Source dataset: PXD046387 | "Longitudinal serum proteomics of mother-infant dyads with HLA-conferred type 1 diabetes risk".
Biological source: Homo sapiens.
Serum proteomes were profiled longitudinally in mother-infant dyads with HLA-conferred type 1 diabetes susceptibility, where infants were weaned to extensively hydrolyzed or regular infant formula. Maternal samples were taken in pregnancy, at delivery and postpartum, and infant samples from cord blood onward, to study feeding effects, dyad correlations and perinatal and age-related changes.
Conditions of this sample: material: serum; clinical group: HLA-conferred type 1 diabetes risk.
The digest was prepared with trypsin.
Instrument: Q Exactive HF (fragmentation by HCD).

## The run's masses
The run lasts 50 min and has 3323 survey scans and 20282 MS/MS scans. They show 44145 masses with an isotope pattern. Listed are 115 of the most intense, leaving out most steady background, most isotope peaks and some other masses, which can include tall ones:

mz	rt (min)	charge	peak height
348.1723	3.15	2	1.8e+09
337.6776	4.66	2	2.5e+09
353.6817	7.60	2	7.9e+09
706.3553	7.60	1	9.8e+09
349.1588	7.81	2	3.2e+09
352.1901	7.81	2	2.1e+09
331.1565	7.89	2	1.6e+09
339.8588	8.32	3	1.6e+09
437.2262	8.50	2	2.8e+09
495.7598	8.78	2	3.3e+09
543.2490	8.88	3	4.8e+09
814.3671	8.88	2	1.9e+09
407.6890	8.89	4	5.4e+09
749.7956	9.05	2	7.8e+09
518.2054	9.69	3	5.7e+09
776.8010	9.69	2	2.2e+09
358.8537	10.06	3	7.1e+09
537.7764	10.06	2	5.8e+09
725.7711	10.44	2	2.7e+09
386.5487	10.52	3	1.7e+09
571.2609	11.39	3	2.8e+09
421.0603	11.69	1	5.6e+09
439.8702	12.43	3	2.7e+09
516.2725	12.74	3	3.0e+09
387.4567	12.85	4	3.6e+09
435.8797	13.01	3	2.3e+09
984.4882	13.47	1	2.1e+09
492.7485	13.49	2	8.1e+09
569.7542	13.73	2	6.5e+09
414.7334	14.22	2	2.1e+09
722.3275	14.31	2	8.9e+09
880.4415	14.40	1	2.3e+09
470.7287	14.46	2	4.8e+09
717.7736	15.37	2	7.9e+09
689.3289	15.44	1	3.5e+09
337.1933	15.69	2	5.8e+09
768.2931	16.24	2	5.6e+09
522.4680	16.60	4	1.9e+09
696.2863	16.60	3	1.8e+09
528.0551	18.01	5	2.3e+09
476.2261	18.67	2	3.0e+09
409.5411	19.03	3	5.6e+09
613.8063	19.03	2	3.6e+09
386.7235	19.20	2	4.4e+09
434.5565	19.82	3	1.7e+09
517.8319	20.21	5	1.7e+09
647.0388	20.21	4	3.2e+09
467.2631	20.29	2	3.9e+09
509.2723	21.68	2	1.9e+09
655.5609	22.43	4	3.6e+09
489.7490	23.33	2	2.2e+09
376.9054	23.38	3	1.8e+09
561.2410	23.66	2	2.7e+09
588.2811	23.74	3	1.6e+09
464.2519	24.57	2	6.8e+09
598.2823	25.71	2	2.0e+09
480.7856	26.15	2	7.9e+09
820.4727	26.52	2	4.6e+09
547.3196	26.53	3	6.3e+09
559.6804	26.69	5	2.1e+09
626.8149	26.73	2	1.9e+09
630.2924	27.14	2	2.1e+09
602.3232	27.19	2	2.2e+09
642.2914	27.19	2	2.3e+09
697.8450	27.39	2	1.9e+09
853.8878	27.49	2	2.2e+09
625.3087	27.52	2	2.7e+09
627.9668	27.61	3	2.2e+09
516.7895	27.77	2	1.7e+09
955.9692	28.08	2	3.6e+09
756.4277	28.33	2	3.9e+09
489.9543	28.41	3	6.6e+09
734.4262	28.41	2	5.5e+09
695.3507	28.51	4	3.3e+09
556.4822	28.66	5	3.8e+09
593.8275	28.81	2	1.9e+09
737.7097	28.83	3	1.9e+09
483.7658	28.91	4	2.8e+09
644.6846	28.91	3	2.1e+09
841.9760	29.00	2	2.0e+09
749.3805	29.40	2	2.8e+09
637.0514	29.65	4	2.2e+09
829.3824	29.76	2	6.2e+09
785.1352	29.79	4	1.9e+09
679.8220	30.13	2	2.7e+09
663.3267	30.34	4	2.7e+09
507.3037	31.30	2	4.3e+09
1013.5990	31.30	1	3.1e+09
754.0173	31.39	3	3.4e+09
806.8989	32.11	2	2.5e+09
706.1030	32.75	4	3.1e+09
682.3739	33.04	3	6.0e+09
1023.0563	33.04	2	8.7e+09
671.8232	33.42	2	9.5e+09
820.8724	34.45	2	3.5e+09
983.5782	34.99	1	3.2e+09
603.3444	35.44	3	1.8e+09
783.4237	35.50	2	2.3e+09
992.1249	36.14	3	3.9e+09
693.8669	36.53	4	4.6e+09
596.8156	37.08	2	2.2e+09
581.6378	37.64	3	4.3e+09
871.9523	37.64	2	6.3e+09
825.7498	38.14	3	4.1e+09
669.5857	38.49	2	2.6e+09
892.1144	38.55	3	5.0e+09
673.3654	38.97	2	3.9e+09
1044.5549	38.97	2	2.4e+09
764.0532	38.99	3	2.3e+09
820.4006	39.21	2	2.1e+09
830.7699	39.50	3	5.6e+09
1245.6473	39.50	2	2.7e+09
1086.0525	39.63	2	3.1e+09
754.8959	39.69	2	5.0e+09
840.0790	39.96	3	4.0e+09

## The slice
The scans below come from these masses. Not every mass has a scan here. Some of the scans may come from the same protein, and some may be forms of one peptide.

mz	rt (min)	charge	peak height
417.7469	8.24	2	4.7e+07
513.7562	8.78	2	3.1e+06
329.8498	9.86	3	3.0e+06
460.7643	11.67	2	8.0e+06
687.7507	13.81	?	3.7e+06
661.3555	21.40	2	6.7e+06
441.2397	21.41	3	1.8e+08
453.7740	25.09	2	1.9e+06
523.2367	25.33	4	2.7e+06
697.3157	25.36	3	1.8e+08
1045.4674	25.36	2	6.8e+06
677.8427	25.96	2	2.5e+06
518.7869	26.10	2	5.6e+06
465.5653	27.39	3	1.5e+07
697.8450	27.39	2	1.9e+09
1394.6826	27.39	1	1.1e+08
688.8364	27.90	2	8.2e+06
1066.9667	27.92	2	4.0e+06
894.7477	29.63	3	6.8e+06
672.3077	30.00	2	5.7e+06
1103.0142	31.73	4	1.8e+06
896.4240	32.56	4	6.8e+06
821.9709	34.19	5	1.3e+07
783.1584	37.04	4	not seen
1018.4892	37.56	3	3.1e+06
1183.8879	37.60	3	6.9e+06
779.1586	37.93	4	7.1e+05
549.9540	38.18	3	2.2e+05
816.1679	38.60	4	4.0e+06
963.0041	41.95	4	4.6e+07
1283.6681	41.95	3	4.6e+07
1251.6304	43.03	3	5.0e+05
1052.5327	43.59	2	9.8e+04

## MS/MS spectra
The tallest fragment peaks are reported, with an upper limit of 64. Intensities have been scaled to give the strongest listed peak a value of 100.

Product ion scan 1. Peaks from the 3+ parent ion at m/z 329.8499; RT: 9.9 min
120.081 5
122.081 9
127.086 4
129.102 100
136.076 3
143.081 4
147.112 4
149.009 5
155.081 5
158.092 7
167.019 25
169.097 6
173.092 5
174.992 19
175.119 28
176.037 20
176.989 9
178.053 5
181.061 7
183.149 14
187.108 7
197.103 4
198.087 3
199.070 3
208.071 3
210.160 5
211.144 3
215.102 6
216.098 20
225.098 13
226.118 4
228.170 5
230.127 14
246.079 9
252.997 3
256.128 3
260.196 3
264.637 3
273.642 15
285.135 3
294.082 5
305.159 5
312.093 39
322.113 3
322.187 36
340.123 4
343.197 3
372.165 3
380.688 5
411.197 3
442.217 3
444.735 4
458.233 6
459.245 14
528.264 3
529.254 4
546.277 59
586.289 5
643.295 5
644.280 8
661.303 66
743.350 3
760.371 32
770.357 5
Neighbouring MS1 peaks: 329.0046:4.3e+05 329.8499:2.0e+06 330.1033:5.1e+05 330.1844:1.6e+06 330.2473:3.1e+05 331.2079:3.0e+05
Assignments:
m/z 175.119: y1
m/z 322.187: y2
m/z 459.245: y3
m/z 230.127: y3++
m/z 546.277: y4
m/z 273.642: y4++
m/z 661.303: y5
m/z 760.371: y6
m/z 380.688: y6++
m/z 444.735: y7++
m/z 228.170: b2
m/z 158.092: y1-NH3
m/z 305.159: y2-NH3
m/z 442.217: y3-NH3
m/z 528.264: y4-H2O
m/z 529.254: y4-NH3
m/z 264.637: y4-H2O++
m/z 643.295: y5-H2O
m/z 644.280: y5-NH3
m/z 743.350: y6-NH3
m/z 210.160: b2-H2O
m/z 211.144: b2-NH3
m/z 187.108: internal VD-CO
m/z 197.103: internal SH-CO
m/z 215.102: internal VD
m/z 225.098: internal SH
m/z 285.135: internal HF
m/z 322.113: internal DSH-H2O
m/z 340.123: internal DSH
m/z 343.197: internal KVD
m/z 372.165: internal SHF
m/z 120.081: immonium F
First choice: VKVDSHFR
Estimated confidence: 99%

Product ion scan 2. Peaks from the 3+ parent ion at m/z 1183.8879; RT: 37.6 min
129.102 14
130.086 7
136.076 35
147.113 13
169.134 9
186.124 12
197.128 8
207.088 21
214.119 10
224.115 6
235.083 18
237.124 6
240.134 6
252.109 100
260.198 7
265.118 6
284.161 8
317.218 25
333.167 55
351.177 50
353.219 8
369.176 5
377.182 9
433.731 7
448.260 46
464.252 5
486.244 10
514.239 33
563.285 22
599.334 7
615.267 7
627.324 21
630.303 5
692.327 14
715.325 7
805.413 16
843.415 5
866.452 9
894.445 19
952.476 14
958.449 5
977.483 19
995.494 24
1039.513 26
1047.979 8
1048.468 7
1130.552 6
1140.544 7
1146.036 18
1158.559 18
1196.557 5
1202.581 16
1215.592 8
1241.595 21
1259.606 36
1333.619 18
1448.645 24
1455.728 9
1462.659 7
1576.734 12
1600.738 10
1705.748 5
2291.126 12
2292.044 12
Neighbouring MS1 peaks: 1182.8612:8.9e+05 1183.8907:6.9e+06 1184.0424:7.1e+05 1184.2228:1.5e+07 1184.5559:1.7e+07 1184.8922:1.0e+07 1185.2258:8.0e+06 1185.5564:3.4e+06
Assignments:
m/z 147.113: y1
m/z 260.198: y2
m/z 317.218: y3
m/z 448.260: y4
m/z 563.285: y5
m/z 692.327: y6
m/z 805.413: y7
m/z 952.476: y8
m/z 1039.513: y9
m/z 1202.581: y10
m/z 1333.619: y11
m/z 1448.645: y12
m/z 1576.734: y13
m/z 1047.979: y18++
m/z 1146.036: y20++
m/z 1196.557: y21++
m/z 252.109: b2
m/z 351.177: b3
m/z 514.239: b4
m/z 627.324: b5
m/z 894.445: b8
m/z 995.494: b9
m/z 1158.559: b10
m/z 1259.606: b11
m/z 630.303: b11++
m/z 1455.728: b13
m/z 129.102: y1-H2O
m/z 130.086: y1-NH3
m/z 235.083: b2-NH3
m/z 333.167: b3-H2O
m/z 977.483: b9-H2O
m/z 1140.544: b10-H2O
m/z 1241.595: b11-H2O
m/z 224.115: a2
m/z 486.244: a4
m/z 599.334: a5
m/z 866.452: a8
m/z 169.134: internal PV-CO
m/z 186.124: internal NV-CO
m/z 197.128: internal PV
m/z 214.119: internal NV
m/z 237.124: internal TY-CO
m/z 265.118: internal TY
m/z 284.161: internal PVS
m/z 369.176: internal N[-17.0265]GIT
m/z 377.182: internal NVY
m/z 136.076: immonium Y
First choice: HNVYIN[-17.0265]GITYTPVSSTNEKDMYSFLEDMGLK
Estimated confidence: 70%

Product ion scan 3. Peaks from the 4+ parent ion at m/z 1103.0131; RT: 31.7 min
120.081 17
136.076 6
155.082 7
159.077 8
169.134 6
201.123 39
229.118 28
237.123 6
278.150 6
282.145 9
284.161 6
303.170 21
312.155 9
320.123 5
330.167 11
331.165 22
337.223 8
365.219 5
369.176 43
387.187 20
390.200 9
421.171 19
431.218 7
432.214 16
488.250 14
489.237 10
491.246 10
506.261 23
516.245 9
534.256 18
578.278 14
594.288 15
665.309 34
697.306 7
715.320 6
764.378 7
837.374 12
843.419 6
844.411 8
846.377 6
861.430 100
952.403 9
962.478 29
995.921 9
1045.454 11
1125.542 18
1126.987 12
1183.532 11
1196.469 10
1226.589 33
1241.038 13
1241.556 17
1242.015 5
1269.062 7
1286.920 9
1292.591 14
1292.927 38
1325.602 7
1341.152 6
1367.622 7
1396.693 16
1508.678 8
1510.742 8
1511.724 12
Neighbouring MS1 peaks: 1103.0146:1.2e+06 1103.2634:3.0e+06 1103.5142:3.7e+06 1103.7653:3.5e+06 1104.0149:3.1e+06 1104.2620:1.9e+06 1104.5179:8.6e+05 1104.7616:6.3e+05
Assignments:
m/z 390.200: y3
m/z 491.246: y4
m/z 578.278: y5
m/z 665.309: y6
m/z 764.378: y7
m/z 861.430: y8
m/z 431.218: y8++
m/z 962.478: y9
m/z 1125.542: y10
m/z 1226.589: y11
m/z 1396.693: y13
m/z 1511.724: y14
m/z 1341.152: y23++
m/z 1292.591: y34+++
m/z 229.118: b2
m/z 330.167: b3
m/z 387.187: b4
m/z 534.256: b5
m/z 1183.532: b31+++
m/z 237.123: y4-H2O++
m/z 843.419: y8-H2O
m/z 844.411: y8-NH3
m/z 312.155: b3-H2O
m/z 369.176: b4-H2O
m/z 516.245: b5-H2O
m/z 201.123: a2
m/z 506.261: a5
m/z 155.082: internal PG
m/z 159.077: internal TG
m/z 284.161: internal PVS
m/z 365.219: internal PGPL
m/z 594.288: internal PGPLND
m/z 120.081: immonium F
m/z 136.076: immonium Y
m/z 1292.927: y34+++ isotope
First choice: DLTGFPGPLNDQDNEDC[+57.0215]INRHNVYIN[+0.9840]GITYTPVSSTNEK
Estimated confidence: 65%
Not ruled out: DLTGFPGPLNDQDNEDC[+57.0215]INRHN[+0.9840]VYINGITYTPVSSTNEK (5%); DLTGFPGPLNDQDNEDC[+57.0215]IN[+0.9840]RHNVYINGITYTPVSSTNEK (5%); DLTGFPGPLNDQDNEDC[+57.0215]INR[+0.9840]HNVYINGITYTPVSSTNEK (5%)

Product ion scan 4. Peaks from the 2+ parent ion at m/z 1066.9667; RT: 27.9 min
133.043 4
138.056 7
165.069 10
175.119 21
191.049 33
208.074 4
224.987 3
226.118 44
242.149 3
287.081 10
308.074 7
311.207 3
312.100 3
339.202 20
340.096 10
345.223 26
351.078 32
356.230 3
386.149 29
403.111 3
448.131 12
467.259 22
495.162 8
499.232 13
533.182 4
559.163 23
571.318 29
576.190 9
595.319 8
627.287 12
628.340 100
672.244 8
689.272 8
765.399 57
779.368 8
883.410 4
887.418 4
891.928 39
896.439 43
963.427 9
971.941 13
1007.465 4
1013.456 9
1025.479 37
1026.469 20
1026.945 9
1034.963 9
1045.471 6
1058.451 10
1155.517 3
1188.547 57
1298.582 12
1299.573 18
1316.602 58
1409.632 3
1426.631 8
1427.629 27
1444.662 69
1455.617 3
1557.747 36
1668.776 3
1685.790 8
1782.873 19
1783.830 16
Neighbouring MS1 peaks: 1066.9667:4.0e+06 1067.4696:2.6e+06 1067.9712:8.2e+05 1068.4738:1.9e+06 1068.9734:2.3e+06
Assignments:
m/z 175.119: y1
m/z 345.223: y3
m/z 571.318: y5
m/z 628.340: y6
m/z 765.399: y7
m/z 896.439: y8
m/z 1025.479: y9
m/z 1188.547: y10
m/z 1316.602: y11
m/z 1444.662: y12
m/z 1557.747: y13
m/z 779.368: y13++
m/z 1685.790: y14
m/z 1782.873: y15
m/z 891.928: y15++
m/z 971.941: y16++
m/z 191.049: b1
m/z 351.078: b2
m/z 448.131: b3
m/z 576.190: b4
m/z 689.272: b5
m/z 1007.465: y9-H2O
m/z 1298.582: y11-H2O
m/z 1299.573: y11-NH3
m/z 1427.629: y12-NH3
m/z 1668.776: y14-NH3
m/z 883.410: y15-NH3++
m/z 963.427: y16-NH3++
m/z 287.081: b2-CH4SO
m/z 559.163: b4-NH3
m/z 672.244: b5-NH3
m/z 1034.963: parent-CH4SO++
m/z 1058.451: parent-NH3++
m/z 226.118: internal PQ
m/z 242.149: internal QL
m/z 339.202: internal PQL
m/z 386.149: internal C[+57.0215]PQ
m/z 467.259: internal PQLQ
m/z 499.232: internal C[+57.0215]PQL
m/z 595.319: internal PQLQQ
m/z 133.043: immonium C(cam)
First choice: [+43.0058]-M[+15.9949]C[+57.0215]PQLQQYEMHGPEGLR
Estimated confidence: 90%

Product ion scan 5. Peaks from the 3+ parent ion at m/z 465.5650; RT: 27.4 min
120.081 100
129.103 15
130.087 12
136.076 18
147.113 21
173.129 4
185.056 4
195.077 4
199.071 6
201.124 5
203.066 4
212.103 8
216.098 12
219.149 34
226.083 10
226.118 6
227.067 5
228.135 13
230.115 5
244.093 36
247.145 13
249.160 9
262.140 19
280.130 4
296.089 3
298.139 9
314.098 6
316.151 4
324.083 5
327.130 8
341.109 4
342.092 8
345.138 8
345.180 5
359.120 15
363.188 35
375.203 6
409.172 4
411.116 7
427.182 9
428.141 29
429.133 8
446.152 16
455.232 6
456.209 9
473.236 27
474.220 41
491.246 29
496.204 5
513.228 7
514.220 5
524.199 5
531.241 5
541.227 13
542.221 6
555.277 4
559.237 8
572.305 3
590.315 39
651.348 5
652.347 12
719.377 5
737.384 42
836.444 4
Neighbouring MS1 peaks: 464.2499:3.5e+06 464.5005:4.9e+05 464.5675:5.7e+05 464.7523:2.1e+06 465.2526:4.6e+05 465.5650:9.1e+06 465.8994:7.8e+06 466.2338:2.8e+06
Assignments:
m/z 147.113: y1
m/z 262.140: y2
m/z 363.188: y3
m/z 491.246: y4
m/z 590.315: y5
m/z 737.384: y6
m/z 244.093: b2
m/z 359.120: b3
m/z 446.152: b4
m/z 559.237: b5
m/z 129.103: y1-H2O
m/z 130.087: y1-NH3
m/z 345.180: y3-H2O
m/z 473.236: y4-H2O
m/z 474.220: y4-NH3
m/z 572.305: y5-H2O
m/z 719.377: y6-H2O
m/z 226.083: b2-H2O
m/z 227.067: b2-NH3
m/z 341.109: b3-H2O
m/z 342.092: b3-NH3
m/z 428.141: b4-H2O
m/z 541.227: b5-H2O
m/z 216.098: a2
m/z 531.241: a5
m/z 173.129: internal SL-CO
m/z 185.056: internal DS-H2O
m/z 201.124: internal SL
m/z 203.066: internal DS
m/z 212.103: internal QT-H2O
m/z 219.149: internal VF-CO
m/z 228.135: internal VQ
m/z 230.115: internal QT
m/z 247.145: internal VF
m/z 298.139: internal DSL-H2O
m/z 316.151: internal DSL
m/z 327.130: internal QTD-H2O
m/z 345.138: internal QTD
m/z 375.203: internal FVQ
m/z 120.081: immonium F
First choice: NEDSLVFVQTDK
Estimated confidence: 99%

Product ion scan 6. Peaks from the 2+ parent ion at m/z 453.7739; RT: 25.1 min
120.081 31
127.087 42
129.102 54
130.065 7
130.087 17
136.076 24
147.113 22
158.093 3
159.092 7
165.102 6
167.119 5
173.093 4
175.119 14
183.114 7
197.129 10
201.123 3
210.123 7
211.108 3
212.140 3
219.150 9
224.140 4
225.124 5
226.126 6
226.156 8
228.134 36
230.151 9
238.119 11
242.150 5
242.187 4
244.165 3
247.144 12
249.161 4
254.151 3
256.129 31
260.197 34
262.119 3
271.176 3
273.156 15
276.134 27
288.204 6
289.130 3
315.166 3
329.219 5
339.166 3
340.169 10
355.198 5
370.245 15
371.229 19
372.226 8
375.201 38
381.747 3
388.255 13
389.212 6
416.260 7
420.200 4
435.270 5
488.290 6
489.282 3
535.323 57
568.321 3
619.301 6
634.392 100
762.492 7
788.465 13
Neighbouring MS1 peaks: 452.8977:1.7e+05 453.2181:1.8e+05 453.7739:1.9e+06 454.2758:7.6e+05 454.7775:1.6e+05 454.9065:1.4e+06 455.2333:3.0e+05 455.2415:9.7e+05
Assignments: no assignments
First choice: no peptide assigned

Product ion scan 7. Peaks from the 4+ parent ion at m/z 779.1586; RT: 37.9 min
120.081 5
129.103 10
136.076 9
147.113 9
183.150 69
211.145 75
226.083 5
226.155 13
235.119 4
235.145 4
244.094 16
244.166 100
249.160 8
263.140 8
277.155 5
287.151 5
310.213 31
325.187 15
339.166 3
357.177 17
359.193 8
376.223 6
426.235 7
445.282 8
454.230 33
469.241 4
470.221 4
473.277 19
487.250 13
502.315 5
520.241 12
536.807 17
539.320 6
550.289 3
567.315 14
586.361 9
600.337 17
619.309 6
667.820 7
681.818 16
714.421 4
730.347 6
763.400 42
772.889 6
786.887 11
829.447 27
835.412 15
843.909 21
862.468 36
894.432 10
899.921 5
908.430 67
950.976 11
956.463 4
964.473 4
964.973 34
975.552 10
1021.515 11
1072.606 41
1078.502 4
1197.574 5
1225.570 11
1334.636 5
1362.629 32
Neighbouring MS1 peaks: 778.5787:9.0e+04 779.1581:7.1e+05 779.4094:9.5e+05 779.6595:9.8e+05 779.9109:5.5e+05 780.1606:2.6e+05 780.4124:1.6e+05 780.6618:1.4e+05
Assignments:
m/z 147.113: y1
m/z 244.166: y2
m/z 359.193: y3
m/z 487.250: y4
m/z 600.337: y5
m/z 763.400: y6
m/z 862.468: y7
m/z 975.552: y8
m/z 1072.606: y9
m/z 536.807: y9++
m/z 502.315: b4
m/z 835.412: b7
m/z 1078.502: b9
m/z 1225.570: b10
m/z 1362.629: b11
m/z 681.818: b11++
m/z 730.347: b12++
m/z 786.887: b13++
m/z 843.909: b14++
m/z 908.430: b15++
m/z 964.973: b16++
m/z 1021.515: b17++
m/z 129.103: y1-H2O
m/z 226.155: y2-H2O
m/z 469.241: y4-H2O
m/z 470.221: y4-NH3
m/z 287.151: b2-NH3
m/z 899.921: b15-NH3++
m/z 956.463: b16-NH3++
m/z 1197.574: a10
m/z 1334.636: a11
m/z 183.150: internal PL-CO
m/z 211.145: internal PL
m/z 226.083: internal EN-H2O
m/z 235.119: internal HP
m/z 235.145: internal VY-CO
m/z 244.094: internal EN
m/z 249.160: internal YI-CO
m/z 263.140: internal VY
m/z 277.155: internal YI
m/z 310.213: internal PLV
m/z 325.187: internal PLN
m/z 339.166: internal LNE-H2O
m/z 357.177: internal LNE
m/z 376.223: internal LVY
m/z 454.230: internal PLNE
m/z 473.277: internal PLVY
m/z 520.241: internal YIQD
m/z 567.315: internal PLNEL
m/z 586.361: internal PLVYI
m/z 714.421: internal PLVYIQ
m/z 120.081: immonium F
m/z 136.076: immonium Y
First choice: FRVVSMDENFHPLNELIPLVYIQDPK
Estimated confidence: 99%

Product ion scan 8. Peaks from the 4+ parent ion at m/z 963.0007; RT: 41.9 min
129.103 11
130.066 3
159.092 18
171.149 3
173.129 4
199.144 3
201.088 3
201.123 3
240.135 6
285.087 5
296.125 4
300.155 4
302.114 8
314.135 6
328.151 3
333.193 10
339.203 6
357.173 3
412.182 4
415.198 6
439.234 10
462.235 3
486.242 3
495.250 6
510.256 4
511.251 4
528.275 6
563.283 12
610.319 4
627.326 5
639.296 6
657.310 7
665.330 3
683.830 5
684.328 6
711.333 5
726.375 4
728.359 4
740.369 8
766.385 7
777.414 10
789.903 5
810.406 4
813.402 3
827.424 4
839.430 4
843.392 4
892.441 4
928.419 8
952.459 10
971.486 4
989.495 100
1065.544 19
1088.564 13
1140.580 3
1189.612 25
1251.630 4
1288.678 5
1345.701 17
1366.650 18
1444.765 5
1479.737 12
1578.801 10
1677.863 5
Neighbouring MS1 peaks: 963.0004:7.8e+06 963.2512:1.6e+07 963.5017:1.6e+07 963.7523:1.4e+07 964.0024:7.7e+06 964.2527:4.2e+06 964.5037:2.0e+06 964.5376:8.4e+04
Assignments:
m/z 333.193: y2
m/z 462.235: y3
m/z 563.283: y4
m/z 777.414: y6
m/z 892.441: y7
m/z 989.495: y8
m/z 495.250: y8++
m/z 1088.564: y9
m/z 1189.612: y10
m/z 1288.678: y11
m/z 1345.701: y12
m/z 1444.765: y13
m/z 439.234: b3
m/z 665.330: b5
m/z 766.385: b6
m/z 952.459: b7
m/z 1065.544: b8
m/z 1251.630: b9
m/z 1366.650: b10
m/z 683.830: b10++
m/z 1479.737: b11
m/z 740.369: b11++
m/z 1578.801: b12
m/z 789.903: b12++
m/z 1677.863: b13
m/z 129.103: y1-H2O
m/z 971.486: y8-H2O
m/z 486.242: y8-H2O++
m/z 171.149: internal VV-CO
m/z 173.129: internal VT-CO
m/z 199.144: internal VV
m/z 201.088: internal AE
m/z 201.123: internal VT
m/z 296.125: internal PDT-H2O
m/z 300.155: internal VAE
m/z 302.114: internal WD
m/z 314.135: internal PDT
m/z 328.151: internal PET
m/z 415.198: internal IWD
m/z 657.310: internal PDTITE
m/z 159.092: immonium W
m/z 684.328: b10++ isotope
First choice: KYFPETWIWDLVVVNSAGVAEVGVTVPDTITEWK
Estimated confidence: 99%

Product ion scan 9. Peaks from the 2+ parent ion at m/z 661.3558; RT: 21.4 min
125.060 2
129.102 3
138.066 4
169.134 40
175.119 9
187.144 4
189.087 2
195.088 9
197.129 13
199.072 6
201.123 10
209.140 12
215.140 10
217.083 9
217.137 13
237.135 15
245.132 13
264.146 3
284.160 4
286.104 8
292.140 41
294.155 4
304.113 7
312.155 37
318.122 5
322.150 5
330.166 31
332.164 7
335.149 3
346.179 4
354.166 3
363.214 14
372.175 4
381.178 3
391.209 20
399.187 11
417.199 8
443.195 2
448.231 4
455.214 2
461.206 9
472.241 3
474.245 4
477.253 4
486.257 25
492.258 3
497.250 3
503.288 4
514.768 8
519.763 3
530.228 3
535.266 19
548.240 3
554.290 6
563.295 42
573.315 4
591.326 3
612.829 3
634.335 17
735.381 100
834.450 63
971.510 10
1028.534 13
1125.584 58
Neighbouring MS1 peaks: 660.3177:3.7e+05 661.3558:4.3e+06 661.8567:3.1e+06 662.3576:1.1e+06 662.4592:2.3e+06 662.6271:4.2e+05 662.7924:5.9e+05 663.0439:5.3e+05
Assignments:
m/z 175.119: y1
m/z 335.149: y2
m/z 448.231: y3
m/z 535.266: y4
m/z 634.335: y5
m/z 735.381: y6
m/z 834.450: y7
m/z 971.510: y8
m/z 486.257: y8++
m/z 1028.534: y9
m/z 514.768: y9++
m/z 1125.584: y10
m/z 563.295: y10++
m/z 612.829: y11++
m/z 197.129: b2
m/z 318.122: y2-NH3
m/z 477.253: y8-H2O++
m/z 554.290: y10-H2O++
m/z 169.134: a2
m/z 195.088: internal GH
m/z 201.123: internal VT
m/z 209.140: internal HV-CO
m/z 237.135: internal HV
m/z 292.140: internal PGH
m/z 294.155: internal GHV
m/z 391.209: internal VPGH
m/z 492.258: internal PGHVT
m/z 591.326: internal PGHVTV
First choice: PVPGHVTVSIC[+57.0215]R
Estimated confidence: 99%

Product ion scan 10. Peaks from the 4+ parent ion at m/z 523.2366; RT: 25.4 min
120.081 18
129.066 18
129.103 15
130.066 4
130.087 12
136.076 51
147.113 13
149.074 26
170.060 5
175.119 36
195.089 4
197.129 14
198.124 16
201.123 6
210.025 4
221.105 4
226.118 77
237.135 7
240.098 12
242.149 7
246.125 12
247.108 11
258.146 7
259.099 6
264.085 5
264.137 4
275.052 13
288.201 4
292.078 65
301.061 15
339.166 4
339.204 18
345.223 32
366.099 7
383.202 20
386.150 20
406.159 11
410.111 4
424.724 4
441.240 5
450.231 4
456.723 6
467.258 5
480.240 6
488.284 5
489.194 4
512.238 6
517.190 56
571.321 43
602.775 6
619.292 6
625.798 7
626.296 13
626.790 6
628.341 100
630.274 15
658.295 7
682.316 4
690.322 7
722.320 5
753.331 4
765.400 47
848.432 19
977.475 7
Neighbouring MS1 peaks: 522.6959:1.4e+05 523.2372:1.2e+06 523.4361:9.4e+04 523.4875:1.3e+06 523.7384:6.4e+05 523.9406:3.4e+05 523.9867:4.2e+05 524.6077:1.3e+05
Relative to scan 4, the neutral mass is about 43.00 Da lighter. Recurring here: that scan's y1, y3, y5, y6 and y7.
Assignments:
m/z 175.119: y1
m/z 288.201: y2
m/z 345.223: y3
m/z 571.321: y5
m/z 628.341: y6
m/z 765.400: y7
m/z 383.202: y7++
m/z 456.723: y8++
m/z 602.775: y10++
m/z 292.078: b2
m/z 517.190: b4
m/z 630.274: b5
m/z 848.432: y8-CH4SO
m/z 424.724: y8-CH4SO++
m/z 977.475: y9-CH4SO
m/z 512.238: y9-H2O++
m/z 658.295: y11-NH3++
m/z 722.320: y12-NH3++
m/z 264.085: a2
m/z 489.194: a4
m/z 195.089: internal HG
m/z 198.124: internal PQ-CO
m/z 226.118: internal PQ
m/z 242.149: internal QL
m/z 339.204: internal PQL
m/z 386.150: internal C[+57.0215]PQ
m/z 467.258: internal PQLQ
m/z 136.076: immonium Y
First choice: MC[+57.0215]PQLQQYEM[+15.9949]HGPEGLR
Estimated confidence: 99%

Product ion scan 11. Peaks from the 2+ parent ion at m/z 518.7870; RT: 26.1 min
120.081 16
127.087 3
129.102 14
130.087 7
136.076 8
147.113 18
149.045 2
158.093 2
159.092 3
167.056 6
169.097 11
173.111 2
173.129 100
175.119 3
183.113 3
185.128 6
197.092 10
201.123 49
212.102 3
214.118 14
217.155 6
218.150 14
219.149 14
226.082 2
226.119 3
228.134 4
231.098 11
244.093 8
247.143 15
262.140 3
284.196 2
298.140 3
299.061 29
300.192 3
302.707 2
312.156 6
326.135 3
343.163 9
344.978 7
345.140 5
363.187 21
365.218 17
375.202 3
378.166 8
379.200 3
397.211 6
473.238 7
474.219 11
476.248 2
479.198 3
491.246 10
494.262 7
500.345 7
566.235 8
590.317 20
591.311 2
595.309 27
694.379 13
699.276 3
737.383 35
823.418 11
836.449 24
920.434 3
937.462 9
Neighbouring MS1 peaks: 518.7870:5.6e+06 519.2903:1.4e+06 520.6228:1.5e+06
Relative to scan 5, the neutral mass is about 358.11 Da lighter. The peaks in common include scan 5's y1, y2, y3, y4, y5 and y6. Shifted by that mass: that scan's b5 to 201.123 (b2 here).
Assignments:
m/z 147.113: y1
m/z 262.140: y2
m/z 363.187: y3
m/z 491.246: y4
m/z 590.317: y5
m/z 737.383: y6
m/z 836.449: y7
m/z 201.123: b2
m/z 300.192: b3
m/z 129.102: y1-H2O
m/z 130.087: y1-NH3
m/z 473.238: y4-H2O
m/z 474.219: y4-NH3
m/z 183.113: b2-H2O
m/z 173.129: a2
m/z 219.149: internal VF-CO
m/z 228.134: internal VQ
m/z 247.143: internal VF
m/z 345.140: internal QTD
m/z 375.202: internal FVQ
m/z 476.248: internal FVQT
m/z 120.081: immonium F
First choice: SLVFVQTDK
Estimated confidence: 99%

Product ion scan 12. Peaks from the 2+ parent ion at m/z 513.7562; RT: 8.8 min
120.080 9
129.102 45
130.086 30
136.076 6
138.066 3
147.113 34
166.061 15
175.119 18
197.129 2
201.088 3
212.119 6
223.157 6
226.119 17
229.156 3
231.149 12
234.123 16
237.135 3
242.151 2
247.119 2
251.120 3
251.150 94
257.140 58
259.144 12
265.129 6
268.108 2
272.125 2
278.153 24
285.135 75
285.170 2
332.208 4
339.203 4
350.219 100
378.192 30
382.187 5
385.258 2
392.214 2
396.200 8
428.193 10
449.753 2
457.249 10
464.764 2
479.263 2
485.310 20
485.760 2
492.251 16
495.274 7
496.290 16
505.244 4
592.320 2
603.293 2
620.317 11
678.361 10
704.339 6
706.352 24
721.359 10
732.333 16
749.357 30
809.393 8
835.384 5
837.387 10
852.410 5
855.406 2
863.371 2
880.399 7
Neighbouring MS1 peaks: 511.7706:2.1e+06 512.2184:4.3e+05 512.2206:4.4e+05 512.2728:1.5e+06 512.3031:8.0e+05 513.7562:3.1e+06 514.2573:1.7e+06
Assignments:
m/z 147.113: y1
m/z 278.153: y2
m/z 457.249: b3
m/z 620.317: b4
m/z 749.357: b5
m/z 880.399: b6
m/z 129.102: y1-H2O
m/z 130.086: y1-NH3
m/z 809.393: y6-H2O
m/z 603.293: b4-NH3
m/z 732.333: b5-NH3
m/z 863.371: b6-NH3
m/z 592.320: a4
m/z 721.359: a5
m/z 505.244: parent-NH3++
m/z 136.076: immonium Y
First choice: [+43.0058]-RKEYEMK
Estimated confidence: 55%
Not ruled out: RK[+43.0058]EYEMK (25%)

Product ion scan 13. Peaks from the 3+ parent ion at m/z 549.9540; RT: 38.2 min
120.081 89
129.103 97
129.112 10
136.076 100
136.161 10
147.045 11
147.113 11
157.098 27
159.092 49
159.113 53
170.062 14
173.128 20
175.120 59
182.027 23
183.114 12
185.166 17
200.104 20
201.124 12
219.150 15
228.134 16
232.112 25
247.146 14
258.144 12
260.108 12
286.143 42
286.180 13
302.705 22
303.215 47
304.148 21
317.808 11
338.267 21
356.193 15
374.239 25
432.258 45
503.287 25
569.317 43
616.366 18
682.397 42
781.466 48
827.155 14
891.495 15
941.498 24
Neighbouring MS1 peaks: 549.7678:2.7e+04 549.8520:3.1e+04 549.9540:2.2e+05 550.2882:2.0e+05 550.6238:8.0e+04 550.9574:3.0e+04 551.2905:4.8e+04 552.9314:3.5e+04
Assignments:
m/z 147.113: y1
m/z 159.113: y3++
m/z 374.239: y4
m/z 503.287: y5
m/z 616.366: y6
m/z 891.495: y8
m/z 157.098: b1
m/z 228.134: b2
m/z 356.193: b3
m/z 129.103: a1
m/z 120.081: immonium F
m/z 159.092: immonium W
First choice: [+43.0058]-IAQWQSFQLEGGLK
Estimated confidence: 85%

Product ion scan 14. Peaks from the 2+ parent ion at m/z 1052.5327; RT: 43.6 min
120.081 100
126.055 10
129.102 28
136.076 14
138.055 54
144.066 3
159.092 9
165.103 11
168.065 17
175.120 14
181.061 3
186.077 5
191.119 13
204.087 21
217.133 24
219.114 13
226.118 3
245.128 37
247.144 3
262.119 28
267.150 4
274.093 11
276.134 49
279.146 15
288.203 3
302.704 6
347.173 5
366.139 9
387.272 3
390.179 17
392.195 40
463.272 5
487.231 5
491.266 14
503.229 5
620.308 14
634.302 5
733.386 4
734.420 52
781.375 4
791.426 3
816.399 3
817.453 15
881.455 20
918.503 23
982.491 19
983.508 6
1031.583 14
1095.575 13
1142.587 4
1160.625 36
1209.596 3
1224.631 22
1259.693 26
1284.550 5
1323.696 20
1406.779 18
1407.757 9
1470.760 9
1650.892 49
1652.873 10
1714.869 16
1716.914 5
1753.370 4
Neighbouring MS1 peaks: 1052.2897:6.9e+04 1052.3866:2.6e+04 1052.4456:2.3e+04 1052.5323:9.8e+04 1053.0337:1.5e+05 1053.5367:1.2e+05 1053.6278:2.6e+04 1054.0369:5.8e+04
Assignments:
m/z 175.120: y1
m/z 288.203: y2
m/z 387.272: y3
m/z 734.420: y6
m/z 881.455: y7
m/z 982.491: y8
m/z 1095.575: y9
m/z 1224.631: y10
m/z 1323.696: y11
m/z 1470.760: y12
m/z 1714.869: y14
m/z 262.119: b2
m/z 390.179: b3
m/z 487.231: b4
m/z 634.302: b5
m/z 781.375: b6
m/z 817.453: y7-CH4SO
m/z 918.503: y8-CH4SO
m/z 1031.583: y9-CH4SO
m/z 1160.625: y10-CH4SO
m/z 1259.693: y11-CH4SO
m/z 1650.892: y14-CH4SO
m/z 392.195: internal PFF
m/z 491.266: internal PFFV
m/z 620.308: internal PFFVE
m/z 120.081: immonium F
m/z 136.076: immonium Y
First choice: [+43.0058]-AFQPFFVELTM[+15.9949]PYSVIR
Estimated confidence: 85%

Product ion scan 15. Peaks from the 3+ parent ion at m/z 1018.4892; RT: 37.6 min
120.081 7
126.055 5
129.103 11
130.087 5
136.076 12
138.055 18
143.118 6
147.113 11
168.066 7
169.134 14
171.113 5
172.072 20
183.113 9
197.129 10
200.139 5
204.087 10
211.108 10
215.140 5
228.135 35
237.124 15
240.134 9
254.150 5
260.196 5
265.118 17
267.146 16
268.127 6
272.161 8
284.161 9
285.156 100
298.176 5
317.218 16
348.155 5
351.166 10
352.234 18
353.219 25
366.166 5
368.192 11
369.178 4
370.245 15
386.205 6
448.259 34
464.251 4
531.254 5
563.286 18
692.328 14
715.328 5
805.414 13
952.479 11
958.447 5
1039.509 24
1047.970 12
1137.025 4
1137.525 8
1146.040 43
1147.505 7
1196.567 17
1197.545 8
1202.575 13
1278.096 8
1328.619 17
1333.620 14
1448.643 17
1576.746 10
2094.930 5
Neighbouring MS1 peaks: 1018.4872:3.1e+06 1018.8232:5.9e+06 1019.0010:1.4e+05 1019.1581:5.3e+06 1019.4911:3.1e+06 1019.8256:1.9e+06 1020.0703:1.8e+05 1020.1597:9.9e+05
Assignments:
m/z 147.113: y1
m/z 260.196: y2
m/z 317.218: y3
m/z 448.259: y4
m/z 563.286: y5
m/z 692.328: y6
m/z 805.414: y7
m/z 952.479: y8
m/z 1039.509: y9
m/z 1202.575: y10
m/z 1333.620: y11
m/z 1448.643: y12
m/z 1576.746: y13
m/z 2094.930: y18
m/z 1047.970: y18++
m/z 1146.040: y20++
m/z 1196.567: y21++
m/z 1278.096: y22++
m/z 1328.619: y23++
m/z 228.135: b2
m/z 285.156: b3
m/z 129.103: y1-H2O
m/z 130.087: y1-NH3
m/z 1137.025: y20-H2O++
m/z 1137.525: y20-NH3++
m/z 211.108: b2-NH3
m/z 267.146: b3-H2O
m/z 268.127: b3-NH3
m/z 200.139: a2
m/z 143.118: internal GI-CO
m/z 169.134: internal PV-CO
m/z 171.113: internal GI
m/z 172.072: internal NG
m/z 197.129: internal PV
m/z 215.140: internal IT
m/z 237.124: internal TY-CO
m/z 254.150: internal GIT-H2O
m/z 265.118: internal TY
m/z 272.161: internal GIT
m/z 284.161: internal PVS
m/z 298.176: internal TPV
m/z 348.155: internal TYT-H2O
m/z 366.166: internal TYT
m/z 386.205: internal NGIT
m/z 120.081: immonium F
m/z 136.076: immonium Y
First choice: INGITYTPVSSTNEKDMYSFLEDMGLK
Estimated confidence: 99%

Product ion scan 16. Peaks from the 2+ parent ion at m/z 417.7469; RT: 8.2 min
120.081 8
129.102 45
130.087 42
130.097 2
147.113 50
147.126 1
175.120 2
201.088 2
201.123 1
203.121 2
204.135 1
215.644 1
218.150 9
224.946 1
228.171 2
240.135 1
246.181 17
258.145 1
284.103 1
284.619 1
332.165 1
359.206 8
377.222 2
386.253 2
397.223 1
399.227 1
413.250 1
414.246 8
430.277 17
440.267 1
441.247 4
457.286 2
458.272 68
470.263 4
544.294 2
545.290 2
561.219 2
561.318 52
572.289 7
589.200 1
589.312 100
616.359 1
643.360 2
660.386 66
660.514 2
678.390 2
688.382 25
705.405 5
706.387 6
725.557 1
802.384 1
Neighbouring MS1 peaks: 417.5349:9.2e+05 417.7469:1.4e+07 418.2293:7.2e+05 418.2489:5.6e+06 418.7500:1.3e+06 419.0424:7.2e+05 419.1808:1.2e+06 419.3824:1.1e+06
Assignments:
m/z 147.113: y1
m/z 246.181: y2
m/z 377.222: y3
m/z 678.390: y6
m/z 359.206: b3
m/z 458.272: b4
m/z 589.312: b5
m/z 688.382: b6
m/z 129.102: y1-H2O
m/z 130.087: y1-NH3
m/z 228.171: y2-H2O
m/z 441.247: b4-NH3
m/z 572.289: b5-NH3
m/z 430.277: a4
m/z 561.318: a5
m/z 660.386: a6
m/z 201.123: internal TV
m/z 332.165: internal TVM
First choice: RTTVMVK
Estimated confidence: 98%

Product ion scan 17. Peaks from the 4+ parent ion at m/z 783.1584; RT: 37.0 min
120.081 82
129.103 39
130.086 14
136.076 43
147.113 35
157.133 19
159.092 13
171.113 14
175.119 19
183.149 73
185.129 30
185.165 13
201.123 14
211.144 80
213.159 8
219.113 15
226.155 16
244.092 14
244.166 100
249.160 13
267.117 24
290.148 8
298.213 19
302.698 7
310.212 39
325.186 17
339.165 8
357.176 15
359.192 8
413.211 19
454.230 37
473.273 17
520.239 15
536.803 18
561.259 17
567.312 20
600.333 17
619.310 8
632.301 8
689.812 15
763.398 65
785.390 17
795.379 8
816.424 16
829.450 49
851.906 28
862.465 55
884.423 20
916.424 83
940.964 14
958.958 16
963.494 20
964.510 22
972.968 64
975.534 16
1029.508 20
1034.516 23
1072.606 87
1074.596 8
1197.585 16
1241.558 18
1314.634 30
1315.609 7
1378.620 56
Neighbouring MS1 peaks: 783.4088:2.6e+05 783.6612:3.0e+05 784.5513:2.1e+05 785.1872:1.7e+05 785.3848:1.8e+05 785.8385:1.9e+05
Against scan 7, the neutral mass is about 16.00 Da heavier. The peaks in common include scan 7's y1, y2, y3, y5, y6, y7, y9 and y9++. Moved by the same mass, divided by the ion's charge: scan 7's b10 to 1241.558, b11 to 1378.620, b11++ to 689.812, b14++ to 851.906, b15++ to 916.424.
Assignments:
m/z 147.113: y1
m/z 244.166: y2
m/z 359.192: y3
m/z 600.333: y5
m/z 763.398: y6
m/z 862.465: y7
m/z 1072.606: y9
m/z 536.803: y9++
m/z 1241.558: b10
m/z 1378.620: b11
m/z 689.812: b11++
m/z 851.906: b14++
m/z 916.424: b15++
m/z 972.968: b16++
m/z 1029.508: b17++
m/z 129.103: y1-H2O
m/z 130.086: y1-NH3
m/z 226.155: y2-H2O
m/z 183.149: internal PL-CO
m/z 185.165: internal LV-CO
m/z 211.144: internal PL
m/z 213.159: internal LV
m/z 244.092: internal EN
m/z 310.212: internal PLV
m/z 325.186: internal PLN
m/z 339.165: internal LNE-H2O
m/z 357.176: internal LNE
m/z 454.230: internal PLNE
m/z 473.273: internal PLVY
m/z 520.239: internal YIQD
m/z 567.312: internal PLNEL
m/z 120.081: immonium F
m/z 136.076: immonium Y
First choice: FRVVSM[+15.9949]DENFHPLNELIPLVYIQDPK
Estimated confidence: 99%

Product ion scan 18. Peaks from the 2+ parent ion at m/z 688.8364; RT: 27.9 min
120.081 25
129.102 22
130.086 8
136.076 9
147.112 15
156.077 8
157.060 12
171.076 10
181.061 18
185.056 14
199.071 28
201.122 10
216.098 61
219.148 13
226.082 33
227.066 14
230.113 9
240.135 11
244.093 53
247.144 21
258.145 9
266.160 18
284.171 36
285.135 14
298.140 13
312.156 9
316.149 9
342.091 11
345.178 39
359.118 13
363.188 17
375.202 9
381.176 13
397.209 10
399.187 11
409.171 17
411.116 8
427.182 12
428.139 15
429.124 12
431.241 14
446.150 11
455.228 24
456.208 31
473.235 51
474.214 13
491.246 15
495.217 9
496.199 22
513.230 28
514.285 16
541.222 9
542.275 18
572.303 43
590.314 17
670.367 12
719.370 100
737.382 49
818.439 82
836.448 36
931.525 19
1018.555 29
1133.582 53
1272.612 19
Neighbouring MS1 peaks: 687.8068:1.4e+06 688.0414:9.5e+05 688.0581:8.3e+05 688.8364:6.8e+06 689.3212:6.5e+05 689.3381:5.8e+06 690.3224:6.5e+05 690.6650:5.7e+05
Assignments: no assignments
First choice: unassigned

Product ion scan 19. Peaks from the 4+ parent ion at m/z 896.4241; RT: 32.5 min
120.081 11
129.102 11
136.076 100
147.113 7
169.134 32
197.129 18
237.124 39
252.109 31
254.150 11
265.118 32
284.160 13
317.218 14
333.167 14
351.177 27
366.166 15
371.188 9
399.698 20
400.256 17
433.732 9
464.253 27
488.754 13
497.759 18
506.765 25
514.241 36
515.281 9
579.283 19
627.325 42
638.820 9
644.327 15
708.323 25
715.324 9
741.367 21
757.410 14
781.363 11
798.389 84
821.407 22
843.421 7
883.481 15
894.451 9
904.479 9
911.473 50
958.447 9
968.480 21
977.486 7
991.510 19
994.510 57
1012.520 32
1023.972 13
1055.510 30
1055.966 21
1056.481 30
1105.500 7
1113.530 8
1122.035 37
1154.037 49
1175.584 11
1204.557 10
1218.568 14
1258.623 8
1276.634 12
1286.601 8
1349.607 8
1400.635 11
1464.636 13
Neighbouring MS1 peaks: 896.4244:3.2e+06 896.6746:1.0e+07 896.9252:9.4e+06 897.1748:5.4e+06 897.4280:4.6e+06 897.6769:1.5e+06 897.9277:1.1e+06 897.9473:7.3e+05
Assignments:
m/z 147.113: y1
m/z 317.218: y3
m/z 464.253: y4
m/z 579.283: y5
m/z 708.323: y6
m/z 821.407: y7
m/z 968.480: y8
m/z 1055.510: y9
m/z 1218.568: y10
m/z 1349.607: y11
m/z 1464.636: y12
m/z 1055.966: y18++
m/z 1105.500: y19++
m/z 1154.037: y20++
m/z 1204.557: y21++
m/z 252.109: b2
m/z 351.177: b3
m/z 514.241: b4
m/z 627.325: b5
m/z 741.367: b6
m/z 371.188: b6++
m/z 798.389: b7
m/z 399.698: b7++
m/z 911.473: b8
m/z 1012.520: b9
m/z 506.765: b9++
m/z 1175.584: b10
m/z 1276.634: b11
m/z 638.820: b11++
m/z 129.102: y1-H2O
m/z 400.256: y4-CH4SO
m/z 515.281: y5-CH4SO
m/z 644.327: y6-CH4SO
m/z 757.410: y7-CH4SO
m/z 904.479: y8-CH4SO
m/z 991.510: y9-CH4SO
m/z 1400.635: y12-CH4SO
m/z 1023.972: y18-CH4SO++
m/z 1122.035: y20-CH4SO++
m/z 333.167: b3-H2O
m/z 781.363: b7-NH3
m/z 894.451: b8-NH3
m/z 994.510: b9-H2O
m/z 497.759: b9-H2O++
m/z 1258.623: b11-H2O
m/z 883.481: a8
m/z 169.134: internal PV-CO
m/z 197.129: internal PV
m/z 237.124: internal TY-CO
m/z 265.118: internal TY
m/z 284.160: internal PVS
m/z 366.166: internal TYT
m/z 120.081: immonium F
m/z 136.076: immonium Y
First choice: HNVYINGITYTPVSSTNEKDMYSFLEDM[+15.9949]GLK
Estimated confidence: 99%

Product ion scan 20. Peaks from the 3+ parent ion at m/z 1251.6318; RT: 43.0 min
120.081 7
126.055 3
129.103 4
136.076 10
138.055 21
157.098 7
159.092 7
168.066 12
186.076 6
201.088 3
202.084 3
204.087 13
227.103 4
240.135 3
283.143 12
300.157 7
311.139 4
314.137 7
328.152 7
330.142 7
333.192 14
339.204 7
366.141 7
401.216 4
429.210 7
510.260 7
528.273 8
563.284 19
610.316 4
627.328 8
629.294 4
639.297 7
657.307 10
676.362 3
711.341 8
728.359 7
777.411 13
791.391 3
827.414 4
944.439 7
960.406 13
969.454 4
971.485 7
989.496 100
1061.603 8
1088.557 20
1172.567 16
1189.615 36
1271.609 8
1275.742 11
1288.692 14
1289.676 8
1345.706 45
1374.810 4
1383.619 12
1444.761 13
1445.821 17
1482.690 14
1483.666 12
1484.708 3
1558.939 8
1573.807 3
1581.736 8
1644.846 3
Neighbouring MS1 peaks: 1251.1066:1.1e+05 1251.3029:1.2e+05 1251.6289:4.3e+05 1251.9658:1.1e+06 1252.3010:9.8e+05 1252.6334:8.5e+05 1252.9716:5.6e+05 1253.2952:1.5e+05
Assignments:
m/z 333.192: y2
m/z 563.284: y4
m/z 676.362: y5
m/z 777.411: y6
m/z 989.496: y8
m/z 1088.557: y9
m/z 1189.615: y10
m/z 1288.692: y11
m/z 1345.706: y12
m/z 1444.761: y13
m/z 1573.807: y14
m/z 1644.846: y15
m/z 311.139: b2
m/z 1383.619: b10
m/z 1482.690: b11
m/z 1581.736: b12
m/z 129.103: y1-H2O
m/z 971.485: y8-H2O
m/z 1172.567: y10-NH3
m/z 283.143: a2
m/z 157.098: internal GV
m/z 201.088: internal AE
m/z 202.084: internal NS
m/z 227.103: internal PE
m/z 300.157: internal VAE
m/z 314.137: internal PDT
m/z 328.152: internal PET
m/z 330.142: internal NSAG
m/z 401.216: internal TWI
m/z 657.307: internal PDTITE
m/z 120.081: immonium F
m/z 136.076: immonium Y
m/z 159.092: immonium W
First choice: YFPETWIW[+31.9898]DLVVVNSAGVAEVGVTVPDTITEWK
Estimated confidence: 40%
Not ruled out: YFPETW[+31.9898]IWDLVVVNSAGVAEVGVTVPDTITEWK (40%)

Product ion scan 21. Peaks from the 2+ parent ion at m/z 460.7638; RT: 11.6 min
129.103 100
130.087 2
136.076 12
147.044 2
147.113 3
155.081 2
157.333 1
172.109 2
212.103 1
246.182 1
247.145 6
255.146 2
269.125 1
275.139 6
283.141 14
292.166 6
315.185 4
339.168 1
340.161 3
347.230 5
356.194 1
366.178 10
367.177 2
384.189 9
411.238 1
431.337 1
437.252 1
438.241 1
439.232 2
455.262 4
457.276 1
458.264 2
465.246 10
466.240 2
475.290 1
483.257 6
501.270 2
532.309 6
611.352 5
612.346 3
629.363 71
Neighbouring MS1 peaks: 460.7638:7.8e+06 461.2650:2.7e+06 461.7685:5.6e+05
Assignments:
m/z 147.113: y1
m/z 246.182: y2
m/z 347.230: y3
m/z 475.290: y4
m/z 532.309: y5
m/z 629.363: y6
m/z 315.185: y6++
m/z 292.166: b2
m/z 129.103: y1-H2O
m/z 130.087: y1-NH3
m/z 457.276: y4-H2O
m/z 458.264: y4-NH3
m/z 611.352: y6-H2O
m/z 275.139: b2-NH3
m/z 155.081: internal PG
m/z 283.141: internal PGQ
m/z 384.189: internal PGQT
m/z 411.238: internal KPGQ
m/z 483.257: internal PGQTV
m/z 136.076: immonium Y
First choice: YKPGQTVK
Estimated confidence: 99%

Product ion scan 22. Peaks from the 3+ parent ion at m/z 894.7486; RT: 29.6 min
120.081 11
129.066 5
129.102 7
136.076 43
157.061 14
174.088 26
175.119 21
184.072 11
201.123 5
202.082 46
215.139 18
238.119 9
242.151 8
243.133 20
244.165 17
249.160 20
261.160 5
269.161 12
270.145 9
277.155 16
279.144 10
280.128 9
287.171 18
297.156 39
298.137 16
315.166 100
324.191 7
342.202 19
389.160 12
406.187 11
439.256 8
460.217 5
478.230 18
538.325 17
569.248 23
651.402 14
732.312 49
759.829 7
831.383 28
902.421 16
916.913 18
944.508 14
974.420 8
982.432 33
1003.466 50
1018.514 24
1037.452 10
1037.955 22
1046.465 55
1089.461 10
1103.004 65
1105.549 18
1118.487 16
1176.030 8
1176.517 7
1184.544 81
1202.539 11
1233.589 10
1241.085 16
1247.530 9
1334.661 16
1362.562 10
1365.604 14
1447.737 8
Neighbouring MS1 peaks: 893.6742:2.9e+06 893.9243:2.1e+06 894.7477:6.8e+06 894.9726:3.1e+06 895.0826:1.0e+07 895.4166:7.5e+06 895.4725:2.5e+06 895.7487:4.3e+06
Assignments:
m/z 175.119: y1
m/z 406.187: y3
m/z 569.248: y4
m/z 732.312: y5
m/z 831.383: y6
m/z 902.421: y7
m/z 1003.466: y8
m/z 1118.487: y9
m/z 1247.530: y10
m/z 982.432: y16++
m/z 1046.465: y17++
m/z 1103.004: y18++
m/z 1184.544: y19++
m/z 1241.085: y20++
m/z 202.082: b2
m/z 315.166: b3
m/z 478.230: b4
m/z 389.160: y3-NH3
m/z 1037.452: y17-H2O++
m/z 1037.955: y17-NH3++
m/z 1176.030: y19-NH3++
m/z 184.072: b2-H2O
m/z 297.156: b3-H2O
m/z 298.137: b3-NH3
m/z 460.217: b4-H2O
m/z 174.088: a2
m/z 287.171: a3
m/z 201.123: internal SL
m/z 242.151: internal LQ
m/z 249.160: internal LY-CO
m/z 277.155: internal LY
m/z 136.076: immonium Y
First choice: NSLYLQM[+15.9949]NS[+27.9949]LRAEDTAVYYC[+57.0215]AR
Estimated confidence: 80%

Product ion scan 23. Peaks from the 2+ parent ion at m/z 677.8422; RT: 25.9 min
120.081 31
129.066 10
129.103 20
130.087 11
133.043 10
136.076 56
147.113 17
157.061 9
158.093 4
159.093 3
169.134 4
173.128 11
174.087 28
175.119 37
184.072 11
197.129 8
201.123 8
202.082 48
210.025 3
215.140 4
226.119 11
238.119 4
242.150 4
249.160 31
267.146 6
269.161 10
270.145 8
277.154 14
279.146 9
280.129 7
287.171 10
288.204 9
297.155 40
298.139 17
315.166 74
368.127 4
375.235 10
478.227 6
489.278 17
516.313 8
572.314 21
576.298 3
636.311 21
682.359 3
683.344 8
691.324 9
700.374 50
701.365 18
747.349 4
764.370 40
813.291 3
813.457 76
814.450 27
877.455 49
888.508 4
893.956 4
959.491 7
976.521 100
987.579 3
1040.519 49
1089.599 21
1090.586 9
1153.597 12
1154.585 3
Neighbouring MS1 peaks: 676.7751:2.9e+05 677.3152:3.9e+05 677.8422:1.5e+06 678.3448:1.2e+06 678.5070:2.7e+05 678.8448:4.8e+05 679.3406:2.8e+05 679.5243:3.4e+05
Assignments:
m/z 175.119: y1
m/z 288.204: y2
m/z 375.235: y3
m/z 489.278: y4
m/z 636.311: y5
m/z 764.370: y6
m/z 877.455: y7
m/z 1040.519: y8
m/z 1153.597: y9
m/z 202.082: b2
m/z 315.166: b3
m/z 478.227: b4
m/z 158.093: y1-NH3
m/z 572.314: y5-CH4SO
m/z 700.374: y6-CH4SO
m/z 747.349: y6-NH3
m/z 813.457: y7-CH4SO
m/z 976.521: y8-CH4SO
m/z 1089.599: y9-CH4SO
m/z 184.072: b2-H2O
m/z 297.155: b3-H2O
m/z 298.139: b3-NH3
m/z 701.365: b6-H2O
m/z 174.087: a2
m/z 287.171: a3
m/z 173.128: internal SL-CO
m/z 201.123: internal SL
m/z 242.150: internal LQ
m/z 249.160: internal LY-CO
m/z 277.154: internal LY
m/z 136.076: immonium Y
First choice: NSLYLQM[+15.9949]NSLR
Estimated confidence: 99%

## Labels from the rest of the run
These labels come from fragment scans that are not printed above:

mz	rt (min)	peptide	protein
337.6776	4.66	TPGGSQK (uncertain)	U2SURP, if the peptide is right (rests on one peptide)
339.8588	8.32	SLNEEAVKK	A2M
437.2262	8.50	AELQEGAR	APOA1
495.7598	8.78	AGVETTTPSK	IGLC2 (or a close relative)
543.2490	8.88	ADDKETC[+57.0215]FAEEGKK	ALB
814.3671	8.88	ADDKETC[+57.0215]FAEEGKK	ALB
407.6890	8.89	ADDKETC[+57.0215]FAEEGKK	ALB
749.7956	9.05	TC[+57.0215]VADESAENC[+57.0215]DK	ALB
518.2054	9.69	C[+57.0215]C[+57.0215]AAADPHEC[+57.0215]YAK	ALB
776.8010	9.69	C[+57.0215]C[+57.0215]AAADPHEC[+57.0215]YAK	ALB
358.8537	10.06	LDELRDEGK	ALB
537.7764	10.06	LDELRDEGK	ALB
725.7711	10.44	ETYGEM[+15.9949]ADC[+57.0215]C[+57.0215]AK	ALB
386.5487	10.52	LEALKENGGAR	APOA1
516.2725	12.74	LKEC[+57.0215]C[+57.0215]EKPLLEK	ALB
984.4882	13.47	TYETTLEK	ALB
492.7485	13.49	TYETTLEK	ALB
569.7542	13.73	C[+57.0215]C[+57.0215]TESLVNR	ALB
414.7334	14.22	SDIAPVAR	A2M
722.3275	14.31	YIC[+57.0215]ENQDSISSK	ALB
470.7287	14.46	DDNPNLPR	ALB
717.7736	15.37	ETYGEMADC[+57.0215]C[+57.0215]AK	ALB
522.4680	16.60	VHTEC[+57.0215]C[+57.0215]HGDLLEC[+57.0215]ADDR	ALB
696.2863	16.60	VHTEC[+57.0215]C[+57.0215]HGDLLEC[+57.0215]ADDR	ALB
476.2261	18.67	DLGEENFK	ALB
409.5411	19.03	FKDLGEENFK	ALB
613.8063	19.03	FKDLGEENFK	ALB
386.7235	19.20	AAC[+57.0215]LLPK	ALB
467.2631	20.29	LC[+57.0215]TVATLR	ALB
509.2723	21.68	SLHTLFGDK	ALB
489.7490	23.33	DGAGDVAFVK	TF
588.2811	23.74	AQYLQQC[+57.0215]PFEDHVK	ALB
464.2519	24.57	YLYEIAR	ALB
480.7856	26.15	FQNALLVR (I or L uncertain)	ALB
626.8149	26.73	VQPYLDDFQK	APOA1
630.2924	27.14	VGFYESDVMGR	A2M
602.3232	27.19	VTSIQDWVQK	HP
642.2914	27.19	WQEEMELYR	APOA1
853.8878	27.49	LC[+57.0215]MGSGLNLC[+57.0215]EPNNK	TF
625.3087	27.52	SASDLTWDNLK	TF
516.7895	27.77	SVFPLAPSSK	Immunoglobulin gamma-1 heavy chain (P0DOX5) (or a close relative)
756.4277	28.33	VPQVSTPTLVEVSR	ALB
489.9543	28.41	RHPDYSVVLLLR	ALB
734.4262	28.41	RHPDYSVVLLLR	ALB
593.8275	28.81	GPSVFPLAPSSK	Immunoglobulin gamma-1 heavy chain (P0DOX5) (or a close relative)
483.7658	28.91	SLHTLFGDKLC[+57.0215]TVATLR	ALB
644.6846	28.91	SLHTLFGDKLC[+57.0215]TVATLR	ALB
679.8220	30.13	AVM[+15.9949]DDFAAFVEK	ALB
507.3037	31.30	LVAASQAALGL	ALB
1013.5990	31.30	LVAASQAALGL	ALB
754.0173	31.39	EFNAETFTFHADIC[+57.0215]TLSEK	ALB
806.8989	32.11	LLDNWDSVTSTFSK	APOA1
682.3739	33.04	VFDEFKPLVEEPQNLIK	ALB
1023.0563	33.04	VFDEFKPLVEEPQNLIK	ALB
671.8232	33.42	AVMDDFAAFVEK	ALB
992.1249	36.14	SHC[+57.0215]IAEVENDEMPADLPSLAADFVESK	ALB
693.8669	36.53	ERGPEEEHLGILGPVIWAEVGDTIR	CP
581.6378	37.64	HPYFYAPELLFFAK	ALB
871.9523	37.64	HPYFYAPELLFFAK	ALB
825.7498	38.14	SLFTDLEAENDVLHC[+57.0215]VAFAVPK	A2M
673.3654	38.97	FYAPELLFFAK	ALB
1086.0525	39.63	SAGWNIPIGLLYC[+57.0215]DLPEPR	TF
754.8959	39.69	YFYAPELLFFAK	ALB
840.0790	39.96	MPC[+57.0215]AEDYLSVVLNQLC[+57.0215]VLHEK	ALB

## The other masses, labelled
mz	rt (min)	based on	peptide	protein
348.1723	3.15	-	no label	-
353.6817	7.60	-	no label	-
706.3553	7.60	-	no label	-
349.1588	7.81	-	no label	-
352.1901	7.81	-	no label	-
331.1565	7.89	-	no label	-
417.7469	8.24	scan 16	RTTVMVK	A2M
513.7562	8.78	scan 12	[+43.0058]-RKEYEMK (uncertain)	A2M (or a close relative), if the peptide is right
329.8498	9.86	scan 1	VKVDSHFR	A2M (or a close relative)
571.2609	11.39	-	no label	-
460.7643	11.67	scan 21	YKPGQTVK	A2M
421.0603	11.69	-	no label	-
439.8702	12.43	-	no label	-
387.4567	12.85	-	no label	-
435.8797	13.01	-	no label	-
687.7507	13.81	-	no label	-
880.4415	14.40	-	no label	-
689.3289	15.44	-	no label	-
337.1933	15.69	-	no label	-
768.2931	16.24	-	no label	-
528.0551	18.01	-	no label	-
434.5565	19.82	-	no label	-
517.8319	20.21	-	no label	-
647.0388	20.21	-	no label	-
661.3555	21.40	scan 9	PVPGHVTVSIC[+57.0215]R	A2M
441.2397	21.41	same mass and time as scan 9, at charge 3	PVPGHVTVSIC[+57.0215]R	A2M
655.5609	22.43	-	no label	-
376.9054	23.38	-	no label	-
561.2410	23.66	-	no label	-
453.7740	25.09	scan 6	no label	-
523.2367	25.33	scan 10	MC[+57.0215]PQLQQYEM[+15.9949]HGPEGLR	A2M
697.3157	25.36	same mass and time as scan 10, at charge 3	MC[+57.0215]PQLQQYEM[+15.9949]HGPEGLR	A2M
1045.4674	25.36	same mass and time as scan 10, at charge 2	MC[+57.0215]PQLQQYEM[+15.9949]HGPEGLR	A2M
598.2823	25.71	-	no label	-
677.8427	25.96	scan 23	NSLYLQM[+15.9949]NSLR	IGHV3-48 (or a close relative)
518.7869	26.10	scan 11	SLVFVQTDK	A2M (or a close relative)
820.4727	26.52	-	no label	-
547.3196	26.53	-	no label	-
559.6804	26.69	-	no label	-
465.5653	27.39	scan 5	NEDSLVFVQTDK	A2M
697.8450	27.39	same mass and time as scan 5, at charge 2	NEDSLVFVQTDK	A2M
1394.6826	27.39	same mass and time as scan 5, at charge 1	NEDSLVFVQTDK	A2M
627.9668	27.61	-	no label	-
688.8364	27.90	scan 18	no label	-
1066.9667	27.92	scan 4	[+43.0058]-M[+15.9949]C[+57.0215]PQLQQYEMHGPEGLR	A2M
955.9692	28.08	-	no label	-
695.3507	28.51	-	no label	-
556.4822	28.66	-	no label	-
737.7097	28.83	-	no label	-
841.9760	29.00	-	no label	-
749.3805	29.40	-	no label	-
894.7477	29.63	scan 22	NSLYLQM[+15.9949]NS[+27.9949]LRAEDTAVYYC[+57.0215]AR (uncertain)	IGHV3-48 (or a close relative), if the peptide is right
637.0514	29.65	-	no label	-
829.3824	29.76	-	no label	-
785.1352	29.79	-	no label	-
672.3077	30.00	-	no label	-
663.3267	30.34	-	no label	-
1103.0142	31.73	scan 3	DLTGFPGPLNDQDNEDC[+57.0215]INRHNVYIN[+0.9840]GITYTPVSSTNEK (site uncertain)	A2M
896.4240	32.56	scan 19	HNVYINGITYTPVSSTNEKDMYSFLEDM[+15.9949]GLK	A2M
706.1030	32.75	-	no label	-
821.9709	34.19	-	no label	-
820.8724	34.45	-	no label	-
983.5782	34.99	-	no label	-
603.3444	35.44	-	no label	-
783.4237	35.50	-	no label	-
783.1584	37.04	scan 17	FRVVSM[+15.9949]DENFHPLNELIPLVYIQDPK	A2M
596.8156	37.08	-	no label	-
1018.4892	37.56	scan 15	INGITYTPVSSTNEKDMYSFLEDMGLK	A2M
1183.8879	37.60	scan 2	HNVYIN[-17.0265]GITYTPVSSTNEKDMYSFLEDMGLK (uncertain)	A2M, if the peptide is right
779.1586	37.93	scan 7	FRVVSMDENFHPLNELIPLVYIQDPK	A2M
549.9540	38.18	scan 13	[+43.0058]-IAQWQSFQLEGGLK	A2M
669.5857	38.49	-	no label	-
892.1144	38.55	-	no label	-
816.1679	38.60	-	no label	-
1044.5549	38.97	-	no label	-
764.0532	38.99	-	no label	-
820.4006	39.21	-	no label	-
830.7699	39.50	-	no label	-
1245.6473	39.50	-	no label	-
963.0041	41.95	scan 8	KYFPETWIWDLVVVNSAGVAEVGVTVPDTITEWK	A2M
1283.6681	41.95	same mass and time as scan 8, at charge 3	KYFPETWIWDLVVVNSAGVAEVGVTVPDTITEWK	A2M
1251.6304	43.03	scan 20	YFPETWIW[+31.9898]DLVVVNSAGVAEVGVTVPDTITEWK (site uncertain)	A2M
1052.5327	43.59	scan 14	[+43.0058]-AFQPFFVELTM[+15.9949]PYSVIR	A2M (or a close relative)

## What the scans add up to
- Scans 1, 3, 4, 5, 7, 8, 9, 10, 11, 13, 14, 15, 16, 17, 19, 20 and 21: 15 peptides of Alpha-2-macroglobulin (A2M, P01023). These scans cover residues 117-135, 138-171, 175-188, 259-270, 353-360, 626-676, 688-704, 733-766 and 788-804 of its 1474 residues. 3 of the peptides could also come from a close relative. Scans 2 and 12 may belong here too.